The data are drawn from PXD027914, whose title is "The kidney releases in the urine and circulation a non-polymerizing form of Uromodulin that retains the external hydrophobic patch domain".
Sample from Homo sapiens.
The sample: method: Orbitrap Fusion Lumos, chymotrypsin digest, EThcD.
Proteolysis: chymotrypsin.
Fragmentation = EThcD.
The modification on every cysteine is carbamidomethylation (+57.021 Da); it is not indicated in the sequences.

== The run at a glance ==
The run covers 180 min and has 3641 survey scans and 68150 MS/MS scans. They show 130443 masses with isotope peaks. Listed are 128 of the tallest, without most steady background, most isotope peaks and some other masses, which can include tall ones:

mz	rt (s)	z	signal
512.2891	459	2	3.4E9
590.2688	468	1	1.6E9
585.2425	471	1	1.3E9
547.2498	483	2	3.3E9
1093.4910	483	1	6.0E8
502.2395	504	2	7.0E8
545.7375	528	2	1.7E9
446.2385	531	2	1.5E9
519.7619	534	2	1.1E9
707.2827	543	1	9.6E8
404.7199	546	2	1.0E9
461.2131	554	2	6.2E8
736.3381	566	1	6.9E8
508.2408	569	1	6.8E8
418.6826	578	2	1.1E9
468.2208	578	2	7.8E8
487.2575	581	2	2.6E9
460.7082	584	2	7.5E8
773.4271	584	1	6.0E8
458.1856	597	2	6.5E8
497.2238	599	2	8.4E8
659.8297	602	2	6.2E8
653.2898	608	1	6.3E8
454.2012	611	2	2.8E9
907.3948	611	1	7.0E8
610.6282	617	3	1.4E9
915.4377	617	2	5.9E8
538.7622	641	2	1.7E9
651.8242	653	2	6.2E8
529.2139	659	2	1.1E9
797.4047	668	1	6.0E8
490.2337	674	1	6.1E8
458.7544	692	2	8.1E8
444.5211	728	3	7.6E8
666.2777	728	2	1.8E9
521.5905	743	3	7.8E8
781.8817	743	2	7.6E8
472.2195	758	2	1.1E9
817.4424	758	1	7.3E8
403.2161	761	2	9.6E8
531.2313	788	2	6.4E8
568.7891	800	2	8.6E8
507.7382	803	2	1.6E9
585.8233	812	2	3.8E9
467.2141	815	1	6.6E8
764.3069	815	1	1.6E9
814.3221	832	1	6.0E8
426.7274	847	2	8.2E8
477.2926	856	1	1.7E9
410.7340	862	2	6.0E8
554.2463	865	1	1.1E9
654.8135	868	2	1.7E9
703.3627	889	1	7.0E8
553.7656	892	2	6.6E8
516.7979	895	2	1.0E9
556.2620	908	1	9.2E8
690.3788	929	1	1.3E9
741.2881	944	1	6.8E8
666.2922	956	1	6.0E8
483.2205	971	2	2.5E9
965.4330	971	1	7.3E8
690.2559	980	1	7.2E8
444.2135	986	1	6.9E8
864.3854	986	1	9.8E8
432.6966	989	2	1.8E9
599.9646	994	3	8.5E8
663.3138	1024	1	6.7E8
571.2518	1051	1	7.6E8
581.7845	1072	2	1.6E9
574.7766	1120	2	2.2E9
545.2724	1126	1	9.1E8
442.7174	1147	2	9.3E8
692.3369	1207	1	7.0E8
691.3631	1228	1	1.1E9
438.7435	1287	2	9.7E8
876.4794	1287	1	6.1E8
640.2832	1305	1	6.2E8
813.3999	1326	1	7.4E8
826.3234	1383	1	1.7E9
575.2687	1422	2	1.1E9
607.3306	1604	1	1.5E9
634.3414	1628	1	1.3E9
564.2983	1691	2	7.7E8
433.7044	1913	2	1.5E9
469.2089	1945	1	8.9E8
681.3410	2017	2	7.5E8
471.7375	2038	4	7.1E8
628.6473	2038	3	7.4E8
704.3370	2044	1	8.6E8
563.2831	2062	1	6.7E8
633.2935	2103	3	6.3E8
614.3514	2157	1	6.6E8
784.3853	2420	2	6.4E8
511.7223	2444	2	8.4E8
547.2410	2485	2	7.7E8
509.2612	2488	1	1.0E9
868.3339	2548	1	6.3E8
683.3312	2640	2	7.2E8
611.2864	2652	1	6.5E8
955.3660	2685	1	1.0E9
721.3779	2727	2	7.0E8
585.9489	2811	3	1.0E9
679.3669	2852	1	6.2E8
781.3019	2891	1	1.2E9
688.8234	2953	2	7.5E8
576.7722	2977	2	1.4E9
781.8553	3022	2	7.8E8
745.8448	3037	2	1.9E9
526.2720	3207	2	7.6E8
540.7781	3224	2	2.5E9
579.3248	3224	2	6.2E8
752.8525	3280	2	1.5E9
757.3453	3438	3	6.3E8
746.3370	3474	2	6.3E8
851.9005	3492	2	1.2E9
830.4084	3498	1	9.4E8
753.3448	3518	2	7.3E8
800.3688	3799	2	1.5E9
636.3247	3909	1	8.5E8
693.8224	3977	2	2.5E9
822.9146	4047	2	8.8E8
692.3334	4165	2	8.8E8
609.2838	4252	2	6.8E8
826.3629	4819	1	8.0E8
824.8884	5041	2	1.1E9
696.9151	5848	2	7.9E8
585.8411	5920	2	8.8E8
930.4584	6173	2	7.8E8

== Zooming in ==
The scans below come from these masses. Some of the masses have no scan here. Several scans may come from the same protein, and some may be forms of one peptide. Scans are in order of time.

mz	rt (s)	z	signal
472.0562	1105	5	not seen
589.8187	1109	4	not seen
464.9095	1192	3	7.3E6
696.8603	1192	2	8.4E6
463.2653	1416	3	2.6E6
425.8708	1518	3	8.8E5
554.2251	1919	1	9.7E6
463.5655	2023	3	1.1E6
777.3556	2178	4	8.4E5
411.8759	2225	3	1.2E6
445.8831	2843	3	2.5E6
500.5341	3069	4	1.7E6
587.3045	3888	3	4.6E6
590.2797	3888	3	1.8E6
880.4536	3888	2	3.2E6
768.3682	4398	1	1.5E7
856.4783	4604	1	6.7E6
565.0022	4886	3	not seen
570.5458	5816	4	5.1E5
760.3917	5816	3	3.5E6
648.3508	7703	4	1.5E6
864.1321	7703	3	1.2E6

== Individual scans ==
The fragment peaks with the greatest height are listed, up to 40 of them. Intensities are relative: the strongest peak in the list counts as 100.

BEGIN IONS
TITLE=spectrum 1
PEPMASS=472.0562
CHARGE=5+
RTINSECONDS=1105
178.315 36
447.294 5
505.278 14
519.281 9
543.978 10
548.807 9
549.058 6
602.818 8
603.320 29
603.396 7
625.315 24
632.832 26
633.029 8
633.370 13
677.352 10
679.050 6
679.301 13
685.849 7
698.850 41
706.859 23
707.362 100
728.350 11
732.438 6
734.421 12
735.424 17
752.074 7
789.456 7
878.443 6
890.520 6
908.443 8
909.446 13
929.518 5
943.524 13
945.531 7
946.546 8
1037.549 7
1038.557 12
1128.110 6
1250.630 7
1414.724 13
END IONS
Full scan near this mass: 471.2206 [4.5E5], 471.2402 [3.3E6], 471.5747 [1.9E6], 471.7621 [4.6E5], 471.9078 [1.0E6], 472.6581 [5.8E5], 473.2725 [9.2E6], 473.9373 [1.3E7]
Ranking:
* SLKTREGNVRVSRELPGHTGY 0.90
Fragment assignments:
- 728.350: z7
- 447.294: c4
- 603.396: c5 +R
- 732.438: c6 +E
- 789.456: c7 +G
- 543.978: c14+++
- 633.029: c17+++ +LPG
- 677.352: y12-H2O++

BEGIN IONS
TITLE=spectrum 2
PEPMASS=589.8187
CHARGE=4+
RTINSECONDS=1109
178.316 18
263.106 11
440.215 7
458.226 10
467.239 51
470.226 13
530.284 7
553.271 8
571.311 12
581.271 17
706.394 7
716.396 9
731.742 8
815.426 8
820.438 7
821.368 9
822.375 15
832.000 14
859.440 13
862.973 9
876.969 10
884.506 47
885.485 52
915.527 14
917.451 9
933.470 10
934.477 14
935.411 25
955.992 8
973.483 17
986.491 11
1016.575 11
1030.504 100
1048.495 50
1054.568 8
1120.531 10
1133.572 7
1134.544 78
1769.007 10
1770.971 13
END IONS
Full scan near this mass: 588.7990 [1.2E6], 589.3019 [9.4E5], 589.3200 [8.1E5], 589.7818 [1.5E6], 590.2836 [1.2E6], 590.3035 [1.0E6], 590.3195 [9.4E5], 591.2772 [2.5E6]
Ranking:
* SLKTREGNVRVSRELPGHTGY 0.60
* another sequence or form 0.40
Fragment assignments:
- 955.992: z17++

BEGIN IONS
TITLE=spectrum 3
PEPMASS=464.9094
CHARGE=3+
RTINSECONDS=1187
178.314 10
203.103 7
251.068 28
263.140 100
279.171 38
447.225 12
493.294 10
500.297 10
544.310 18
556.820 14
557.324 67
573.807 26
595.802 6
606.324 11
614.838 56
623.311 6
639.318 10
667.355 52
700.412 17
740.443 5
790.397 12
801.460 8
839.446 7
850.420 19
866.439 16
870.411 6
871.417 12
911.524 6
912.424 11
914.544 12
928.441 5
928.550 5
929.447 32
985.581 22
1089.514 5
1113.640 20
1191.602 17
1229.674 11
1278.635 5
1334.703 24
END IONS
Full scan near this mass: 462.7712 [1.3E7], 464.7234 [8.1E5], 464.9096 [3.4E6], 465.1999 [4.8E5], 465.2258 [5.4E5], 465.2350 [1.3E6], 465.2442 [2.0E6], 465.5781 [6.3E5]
Ranking:
* VSDPKRTIAQDY 0.99
Fragment assignments:
- 866.439: y7
- 850.420: z7
- 595.802: z10++ +DPK
- 639.318: z11++ +S
- 606.324: b11++
- 544.310: c5
- 700.412: c6 +R
- 801.460: c7 +T
- 914.544: c8 +I
- 985.581: c9 +A
- 493.294: c9++
- 1113.640: c10 +Q
- 557.324: c10++
- 614.838: c11++ +D
- 1191.602: z10+H
- 1278.635: z11+H

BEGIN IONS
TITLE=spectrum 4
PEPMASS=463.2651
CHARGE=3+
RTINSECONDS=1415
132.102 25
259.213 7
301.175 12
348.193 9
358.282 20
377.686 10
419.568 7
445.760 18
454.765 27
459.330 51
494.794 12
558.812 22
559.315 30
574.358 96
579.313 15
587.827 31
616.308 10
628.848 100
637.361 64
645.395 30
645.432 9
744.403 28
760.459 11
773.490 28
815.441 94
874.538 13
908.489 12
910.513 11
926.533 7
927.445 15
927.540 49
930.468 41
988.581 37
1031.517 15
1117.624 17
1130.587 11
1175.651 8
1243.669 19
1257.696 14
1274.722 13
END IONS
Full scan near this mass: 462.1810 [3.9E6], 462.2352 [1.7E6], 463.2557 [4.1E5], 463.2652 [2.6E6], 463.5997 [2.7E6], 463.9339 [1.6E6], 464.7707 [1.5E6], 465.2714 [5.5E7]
Ranking:
* KIVTDAKTNEGVL 0.99
Fragment assignments:
- 132.102: y1 +L
- 616.308: z6
- 744.403: z7 +K
- 815.441: z8 +A
- 930.468: z9 +D
- 1031.517: z10 +T
- 1130.587: z11 +V
- 1243.669: z12 +I
- 579.313: b11++
- 628.848: b12++ +V
- 259.213: c2 +KI
- 358.282: c3 +V
- 459.330: c4 +T
- 574.358: c5 +D
- 645.395: c6 +A
- 773.490: c7 +K
- 874.538: c8 +T
- 988.581: c9 +N
- 494.794: c9++
- 1117.624: c10 +E
- 559.315: c10++
- 587.827: c11++ +G
- 637.361: c12++ +V

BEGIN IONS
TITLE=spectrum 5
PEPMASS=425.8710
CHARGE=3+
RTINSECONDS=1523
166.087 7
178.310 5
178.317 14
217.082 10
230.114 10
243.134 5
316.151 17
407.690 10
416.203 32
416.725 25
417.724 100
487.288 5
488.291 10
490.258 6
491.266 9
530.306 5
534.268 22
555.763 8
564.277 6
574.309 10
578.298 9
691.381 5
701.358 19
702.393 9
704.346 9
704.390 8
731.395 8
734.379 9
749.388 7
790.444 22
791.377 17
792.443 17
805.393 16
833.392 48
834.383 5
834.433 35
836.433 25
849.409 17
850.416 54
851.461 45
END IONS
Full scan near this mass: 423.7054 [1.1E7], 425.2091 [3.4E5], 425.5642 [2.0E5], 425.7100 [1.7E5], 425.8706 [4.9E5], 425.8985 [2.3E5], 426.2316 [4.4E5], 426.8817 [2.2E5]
Ranking:
* ERGHTEIDTAF 0.35
* ERGHTELDTAF 0.15
* another sequence or form 0.50
Fragment assignments for the first candidate:
- 166.087: y1 +F
- 555.763: b10++
- 564.277: c10++
- 805.393: b7-H2O

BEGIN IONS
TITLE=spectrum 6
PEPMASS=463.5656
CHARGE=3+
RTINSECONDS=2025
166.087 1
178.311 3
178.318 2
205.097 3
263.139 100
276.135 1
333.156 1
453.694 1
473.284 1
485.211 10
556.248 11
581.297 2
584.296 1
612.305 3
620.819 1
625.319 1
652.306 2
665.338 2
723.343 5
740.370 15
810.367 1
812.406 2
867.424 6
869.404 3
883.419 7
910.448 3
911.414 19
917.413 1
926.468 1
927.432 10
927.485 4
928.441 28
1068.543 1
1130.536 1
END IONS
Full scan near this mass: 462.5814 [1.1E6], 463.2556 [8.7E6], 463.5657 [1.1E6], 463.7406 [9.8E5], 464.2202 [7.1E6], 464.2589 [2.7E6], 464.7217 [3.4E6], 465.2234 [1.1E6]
Ranking:
* LERGHTEIDTAF 0.65
* LERGHTELDTAF 0.25
Fragment assignments for the first candidate:
- 166.087: y1 +F
- 917.413: z8
- 1130.536: z10 +RG
- 612.305: b11++
- 473.284: c4
- 1068.543: c9
- 620.819: c11++ +TA

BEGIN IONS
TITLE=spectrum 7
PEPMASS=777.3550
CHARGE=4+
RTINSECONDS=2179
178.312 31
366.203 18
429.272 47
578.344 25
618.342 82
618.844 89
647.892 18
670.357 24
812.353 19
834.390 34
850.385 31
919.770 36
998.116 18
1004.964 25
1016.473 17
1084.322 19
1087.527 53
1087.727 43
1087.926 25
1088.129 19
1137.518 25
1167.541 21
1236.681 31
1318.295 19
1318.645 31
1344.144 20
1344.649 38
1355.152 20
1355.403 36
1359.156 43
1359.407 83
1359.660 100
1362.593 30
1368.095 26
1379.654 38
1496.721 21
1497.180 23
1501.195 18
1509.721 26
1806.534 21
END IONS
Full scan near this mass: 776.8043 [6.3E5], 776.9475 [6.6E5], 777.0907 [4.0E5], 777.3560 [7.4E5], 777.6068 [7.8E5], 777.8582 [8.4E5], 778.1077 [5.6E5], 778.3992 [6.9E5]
Ranking:
* ENCRVGTTVGQVCATDKDEPDTM(+15.99)HTRL 0.60
* another sequence or form 0.40
Fragment assignments:
- 1137.518: z20++
- 1344.144: z24++
- 834.390: c7
- 1318.645: c12
- 1004.964: c18++
- 1368.095: c24++
- 998.116: c26+++ +TR
- 1344.649: z24++ isotope

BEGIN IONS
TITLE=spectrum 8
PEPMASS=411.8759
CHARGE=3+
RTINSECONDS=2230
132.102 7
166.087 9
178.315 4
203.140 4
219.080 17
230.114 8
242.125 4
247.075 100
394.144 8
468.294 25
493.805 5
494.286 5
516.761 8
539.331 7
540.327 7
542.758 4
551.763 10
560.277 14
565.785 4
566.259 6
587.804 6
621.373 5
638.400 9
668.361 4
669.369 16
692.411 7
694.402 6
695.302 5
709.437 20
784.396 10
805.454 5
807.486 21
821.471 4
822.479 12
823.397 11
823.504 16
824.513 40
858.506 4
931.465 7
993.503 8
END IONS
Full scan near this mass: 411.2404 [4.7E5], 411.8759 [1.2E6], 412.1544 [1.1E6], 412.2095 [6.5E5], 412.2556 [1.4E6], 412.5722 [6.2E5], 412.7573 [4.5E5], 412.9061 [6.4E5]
Ranking:
* SHLGKEDFTSL 0.99
Fragment assignments:
- 132.102: y1 +L
- 566.259: z5
- 695.302: z6 +E
- 823.397: z7 +K
- 993.503: z9 +LG
- 565.785: z10++ +H
- 551.763: b10++
- 242.125: c2 +SH
- 540.327: c5 +LGK
- 669.369: c6 +E
- 784.396: c7 +D
- 931.465: c8 +F
- 516.761: c9++ +T
- 560.277: c10++ +S
- 542.758: b10-H2O++
- 668.361: c6-H

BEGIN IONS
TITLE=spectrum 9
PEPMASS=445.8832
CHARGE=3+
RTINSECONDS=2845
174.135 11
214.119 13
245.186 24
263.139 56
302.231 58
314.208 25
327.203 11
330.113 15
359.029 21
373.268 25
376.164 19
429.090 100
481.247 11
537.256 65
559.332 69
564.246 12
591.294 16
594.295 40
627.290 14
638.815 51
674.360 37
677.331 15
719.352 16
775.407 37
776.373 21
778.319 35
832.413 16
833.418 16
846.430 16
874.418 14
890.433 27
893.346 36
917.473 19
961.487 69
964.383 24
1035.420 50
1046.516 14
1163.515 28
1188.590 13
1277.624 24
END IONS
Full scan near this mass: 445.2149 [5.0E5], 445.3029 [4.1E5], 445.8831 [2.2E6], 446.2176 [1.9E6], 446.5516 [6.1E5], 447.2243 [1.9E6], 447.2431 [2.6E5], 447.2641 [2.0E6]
Ranking:
* RKAADDTWEPF 0.99
Fragment assignments:
- 263.139: y2 +PF
- 376.164: z3 +EPF
- 778.319: z6 +DTW
- 893.346: z7 +D
- 964.383: z8 +A
- 1035.420: z9 +A
- 1163.515: z10 +K
- 537.256: b9++
- 174.135: c1 +R
- 302.231: c2 +K
- 373.268: c3 +A
- 559.332: c5 +AD
- 674.360: c6 +D
- 775.407: c7 +T
- 961.487: c8 +W
- 481.247: c8++
- 594.295: c10++ +EP

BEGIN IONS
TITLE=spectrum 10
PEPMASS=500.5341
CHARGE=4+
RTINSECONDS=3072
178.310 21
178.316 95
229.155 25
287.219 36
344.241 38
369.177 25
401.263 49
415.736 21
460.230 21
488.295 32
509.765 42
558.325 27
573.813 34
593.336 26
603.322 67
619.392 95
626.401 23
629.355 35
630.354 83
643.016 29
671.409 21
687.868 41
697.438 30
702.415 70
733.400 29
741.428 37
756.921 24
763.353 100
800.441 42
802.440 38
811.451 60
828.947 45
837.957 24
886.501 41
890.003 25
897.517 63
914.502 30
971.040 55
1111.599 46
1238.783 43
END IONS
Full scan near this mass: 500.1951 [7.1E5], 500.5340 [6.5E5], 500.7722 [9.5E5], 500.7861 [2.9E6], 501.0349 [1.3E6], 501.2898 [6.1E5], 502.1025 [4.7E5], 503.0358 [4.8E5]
Ranking:
* RLGGSDCRVKIDTKAIPL 0.99
Fragment assignments:
- 229.155: y2 +PL
- 626.401: z6
- 741.428: z7 +D
- 619.392: z11++
- 756.921: z13++ +DC
- 800.441: z14++ +S
- 828.947: z15++ +G
- 287.219: c2 +RL
- 344.241: c3 +G
- 401.263: c4 +G
- 488.295: c5 +S
- 603.322: c6 +D
- 763.353: c7 +C
- 460.230: c8++ +R
- 509.765: c9++ +V
- 573.813: c10++ +K
- 630.354: c11++ +I
- 687.868: c12++ +D
- 802.440: c14++ +TK
- 837.957: c15++ +A
- 1238.783: z11+H

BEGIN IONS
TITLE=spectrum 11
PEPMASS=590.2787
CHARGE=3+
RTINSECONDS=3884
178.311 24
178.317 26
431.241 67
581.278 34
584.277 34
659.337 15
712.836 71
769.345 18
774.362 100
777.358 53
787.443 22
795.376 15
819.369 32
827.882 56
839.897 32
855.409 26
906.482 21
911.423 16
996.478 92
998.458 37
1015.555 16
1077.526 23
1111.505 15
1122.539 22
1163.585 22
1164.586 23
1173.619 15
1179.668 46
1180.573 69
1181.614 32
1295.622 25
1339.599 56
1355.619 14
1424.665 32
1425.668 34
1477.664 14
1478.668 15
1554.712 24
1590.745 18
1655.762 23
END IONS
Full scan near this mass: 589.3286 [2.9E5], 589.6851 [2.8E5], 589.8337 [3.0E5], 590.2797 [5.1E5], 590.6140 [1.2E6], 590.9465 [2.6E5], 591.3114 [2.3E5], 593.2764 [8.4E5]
Ranking:
* YLHMPDHSTPVEETL 0.99
Fragment assignments:
- 1355.619: y12
- 996.478: z9
- 1111.505: z10 +D
- 1339.599: z12 +MP
- 795.376: z14++ +LH
- 819.369: b14++
- 431.241: c3 +YLH
- 659.337: c5 +MP
- 774.362: c6 +D
- 911.423: c7 +H
- 998.458: c8 +S
- 1295.622: c11 +TPV
- 1424.665: c12 +E
- 712.836: c12++
- 777.358: c13++ +E
- 827.882: c14++ +T
- 1477.664: z13+H
- 1590.745: z14+H
- 584.277: prec-H2O+++
- 1425.668: c12 isotope
- 1478.668: z13+H isotope

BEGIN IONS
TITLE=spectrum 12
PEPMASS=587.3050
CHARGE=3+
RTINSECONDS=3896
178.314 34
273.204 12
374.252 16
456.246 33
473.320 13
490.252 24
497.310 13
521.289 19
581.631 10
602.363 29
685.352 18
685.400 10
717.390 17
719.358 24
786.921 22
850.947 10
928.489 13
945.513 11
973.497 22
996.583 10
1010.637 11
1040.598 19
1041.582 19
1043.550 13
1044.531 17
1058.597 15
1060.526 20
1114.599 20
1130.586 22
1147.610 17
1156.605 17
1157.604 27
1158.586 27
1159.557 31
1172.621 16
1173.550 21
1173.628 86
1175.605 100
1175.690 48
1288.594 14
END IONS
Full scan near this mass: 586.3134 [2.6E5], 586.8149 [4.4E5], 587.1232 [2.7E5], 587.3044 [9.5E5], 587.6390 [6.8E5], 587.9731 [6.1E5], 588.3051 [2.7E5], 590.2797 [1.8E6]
Ranking:
* RVTVEDKDLVNTANW 0.90
Fragment assignments:
- 1044.531: z9
- 1159.557: z10 +D
- 1288.594: z11 +E
- 273.204: c2 +RV
- 374.252: c3 +T
- 473.320: c4 +V
- 602.363: c5 +E
- 717.390: c6 +D
- 786.921: c14++
- 581.631: prec-NH3+++

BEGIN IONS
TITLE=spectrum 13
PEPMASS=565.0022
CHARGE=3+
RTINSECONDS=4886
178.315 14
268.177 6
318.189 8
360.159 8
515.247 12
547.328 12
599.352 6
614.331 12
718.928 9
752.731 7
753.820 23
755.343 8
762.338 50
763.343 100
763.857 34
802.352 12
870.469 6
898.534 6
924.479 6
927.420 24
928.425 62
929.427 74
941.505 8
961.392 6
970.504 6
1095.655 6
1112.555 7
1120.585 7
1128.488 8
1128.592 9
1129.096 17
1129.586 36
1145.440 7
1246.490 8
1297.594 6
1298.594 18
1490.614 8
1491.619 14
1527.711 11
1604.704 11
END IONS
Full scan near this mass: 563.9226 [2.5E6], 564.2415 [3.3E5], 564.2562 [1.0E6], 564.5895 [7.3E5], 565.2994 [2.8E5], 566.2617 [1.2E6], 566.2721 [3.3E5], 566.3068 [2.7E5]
Ranking:
* KAAVPDTVVEPALKAAL 0.40
* another sequence or form 0.60
Fragment assignments:
- 1095.655: z11
- 599.352: c6
- 898.534: c9 +TVV
- 718.928: c14++
- 547.328: y11-H2O++

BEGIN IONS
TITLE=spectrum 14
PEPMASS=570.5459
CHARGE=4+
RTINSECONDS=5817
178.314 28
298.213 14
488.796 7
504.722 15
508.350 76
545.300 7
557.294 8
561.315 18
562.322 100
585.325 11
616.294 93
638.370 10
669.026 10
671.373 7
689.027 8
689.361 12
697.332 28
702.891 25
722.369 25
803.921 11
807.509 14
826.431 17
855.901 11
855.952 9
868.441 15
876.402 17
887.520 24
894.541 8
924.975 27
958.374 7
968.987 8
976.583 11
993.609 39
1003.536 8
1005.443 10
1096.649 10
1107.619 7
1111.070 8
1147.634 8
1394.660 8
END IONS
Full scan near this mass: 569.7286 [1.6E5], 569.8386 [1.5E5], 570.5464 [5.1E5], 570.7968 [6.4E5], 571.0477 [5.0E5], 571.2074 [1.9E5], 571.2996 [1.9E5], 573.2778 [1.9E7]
Ranking:
* DVISLVDKYPKEDSEIRCL 0.99
Fragment assignments:
- 561.315: y4
- 689.027: y17+++
- 545.300: z4
- 876.402: z7 +DSE
- 1005.443: z8 +E
- 697.332: z11++ +YPK
- 887.520: c8
- 1147.634: c10 +YP
- 638.370: c11++ +K
- 702.891: c12++ +E
- 803.921: c14++ +DS
- 868.441: c15++ +E
- 924.975: c16++ +I
- 669.026: c17+++ +R
- 722.369: c18+++ +C
- 1394.660: z11+H
- 557.294: b10-NH3++
- 689.361: y17+++ isotope

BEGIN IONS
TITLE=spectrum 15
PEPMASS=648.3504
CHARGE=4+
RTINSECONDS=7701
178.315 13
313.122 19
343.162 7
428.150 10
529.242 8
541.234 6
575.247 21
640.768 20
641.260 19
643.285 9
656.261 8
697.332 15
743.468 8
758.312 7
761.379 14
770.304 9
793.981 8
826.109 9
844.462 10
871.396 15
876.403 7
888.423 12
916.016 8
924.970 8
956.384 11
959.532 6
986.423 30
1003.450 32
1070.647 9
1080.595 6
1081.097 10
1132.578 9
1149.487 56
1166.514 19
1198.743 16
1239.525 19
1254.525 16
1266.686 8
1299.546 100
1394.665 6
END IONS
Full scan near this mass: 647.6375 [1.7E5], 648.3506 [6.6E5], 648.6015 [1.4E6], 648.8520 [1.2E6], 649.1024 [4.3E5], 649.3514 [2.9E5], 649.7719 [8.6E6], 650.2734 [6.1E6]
Relative to scan 14, the neutral mass is about 311.22 Da heavier. The peaks in common include scan 14's z7 and z11++. Moved by the same mass, divided by the ion's charge: scan 14's c8 to 1198.743 (c11 here), c11++ to 793.981 (c14++ here), c14++ to 959.532 (c17++ here), c16++ to 1080.595 (c19++ here), c18+++ to 826.109 (c21+++ here).
Ranking:
* VVLDVISLVDKYPKEDSEIRCL 0.90
Fragment assignments:
- 761.379: z6
- 876.403: z7 +D
- 697.332: z11++
- 924.970: z15++
- 743.468: c7
- 1070.647: c10 +LVD
- 1198.743: c11 +K
- 793.981: c14++ +YPK
- 916.016: c16++ +ED
- 959.532: c17++ +S
- 1080.595: c19++ +EI
- 826.109: c21+++ +RC
- 1003.450: y8-H2O
- 1394.665: z11+H
- 1081.097: c19++ isotope

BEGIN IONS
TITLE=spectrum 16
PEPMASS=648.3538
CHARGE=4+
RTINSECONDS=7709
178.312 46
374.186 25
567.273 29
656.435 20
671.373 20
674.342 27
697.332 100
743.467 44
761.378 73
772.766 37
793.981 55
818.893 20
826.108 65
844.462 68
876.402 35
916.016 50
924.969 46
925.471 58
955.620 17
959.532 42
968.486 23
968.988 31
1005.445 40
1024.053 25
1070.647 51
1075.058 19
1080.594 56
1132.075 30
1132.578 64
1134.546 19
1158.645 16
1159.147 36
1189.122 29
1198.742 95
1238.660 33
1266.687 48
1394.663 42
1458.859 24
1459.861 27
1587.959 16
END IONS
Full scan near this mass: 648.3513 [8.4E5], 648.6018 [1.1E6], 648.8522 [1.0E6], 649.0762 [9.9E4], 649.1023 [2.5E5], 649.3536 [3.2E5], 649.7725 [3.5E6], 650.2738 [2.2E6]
Same precursor as scan 15 and at about the same time. Recurring here: that scan's c16++, c17++, c19++, c21+++, z6, z7, z11++ and z15++.
Ranking:
* VVLDVISLVDKYPKEDSEIRCL 0.99
Fragment assignments:
- 674.342: z5
- 761.378: z6 +S
- 876.402: z7 +D
- 1005.445: z8 +E
- 567.273: z9++ +K
- 697.332: z11++ +YP
- 818.893: z13++ +DK
- 924.969: z15++ +LV
- 968.486: z16++ +S
- 1132.075: z19++ +DVI
- 656.435: c6
- 743.467: c7 +S
- 955.620: c9 +LV
- 1070.647: c10 +D
- 1198.742: c11 +K
- 1458.859: c13 +YP
- 793.981: c14++ +K
- 916.016: c16++ +ED
- 959.532: c17++ +S
- 1024.053: c18++ +E
- 1080.594: c19++ +I
- 1158.645: c20++ +R
- 772.766: c20+++
- 1238.660: c21++ +C
- 826.108: c21+++
- 1134.546: z9+H
- 1394.663: z11+H
- 925.471: z15++ isotope
- 968.988: z16++ isotope
- 1132.578: z19++ isotope
- 1159.147: c20++ isotope
- 1459.861: c13 isotope

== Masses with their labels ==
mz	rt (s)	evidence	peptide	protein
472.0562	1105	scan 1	SLKTREGNVRVSRELPGHTGY	GNB2
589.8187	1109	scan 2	SLKTREGNVRVSRELPGHTGY (uncertain)	GNB2, if the peptide is right
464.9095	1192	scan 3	VSDPKRTIAQDY	PRDX1
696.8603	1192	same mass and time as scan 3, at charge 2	VSDPKRTIAQDY	PRDX1
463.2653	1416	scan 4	KIVTDAKTNEGVL	DSC2
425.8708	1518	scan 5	ERGHTEIDTAF (only a guess)	AKR7A3 (or a close relative), if the peptide is right
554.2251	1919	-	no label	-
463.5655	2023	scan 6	LERGHTEIDTAF (I or L uncertain)	AKR7A3 (or a close relative)
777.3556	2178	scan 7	ENCRVGTTVGQVCATDKDEPDTM(+15.99)HTRL (uncertain)	DSC2, if the peptide is right
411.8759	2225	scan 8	SHLGKEDFTSL	GC
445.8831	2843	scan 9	RKAADDTWEPF	TTR
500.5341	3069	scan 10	RLGGSDCRVKIDTKAIPL	AKR7A3
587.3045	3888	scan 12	RVTVEDKDLVNTANW	DSC2
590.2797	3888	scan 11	YLHMPDHSTPVEETL	AKR7A3
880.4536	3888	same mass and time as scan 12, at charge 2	RVTVEDKDLVNTANW	DSC2
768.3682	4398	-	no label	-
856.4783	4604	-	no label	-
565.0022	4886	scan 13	KAAVPDTVVEPALKAAL (only a guess)	VIL1, if the peptide is right
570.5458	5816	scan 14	DVISLVDKYPKEDSEIRCL	KHK
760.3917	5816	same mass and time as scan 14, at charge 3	DVISLVDKYPKEDSEIRCL	KHK
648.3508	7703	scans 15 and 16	VVLDVISLVDKYPKEDSEIRCL	KHK
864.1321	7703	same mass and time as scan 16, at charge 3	VVLDVISLVDKYPKEDSEIRCL	KHK

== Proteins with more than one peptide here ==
- Scans 4 and 12: 2 peptides of Desmocollin-2 (DSC2, Q02487). These scans cover residues 375-389 and 405-417 of its 901 residues. Scan 7 may belong here too.
- Scans 6, 10 and 11: 3 peptides of Aldo-keto reductase family 7 member A3 (AKR7A3, O95154). These scans cover residues 36-47, 64-81 and 111-125 of its 331 residues. 1 of the peptides could also come from a close relative. Scan 5 may belong here too.
- Scans 14, 15 and 16: 2 peptides of Ketohexokinase (KHK, P50053). These scans cover residues 12-33 of its 298 residues.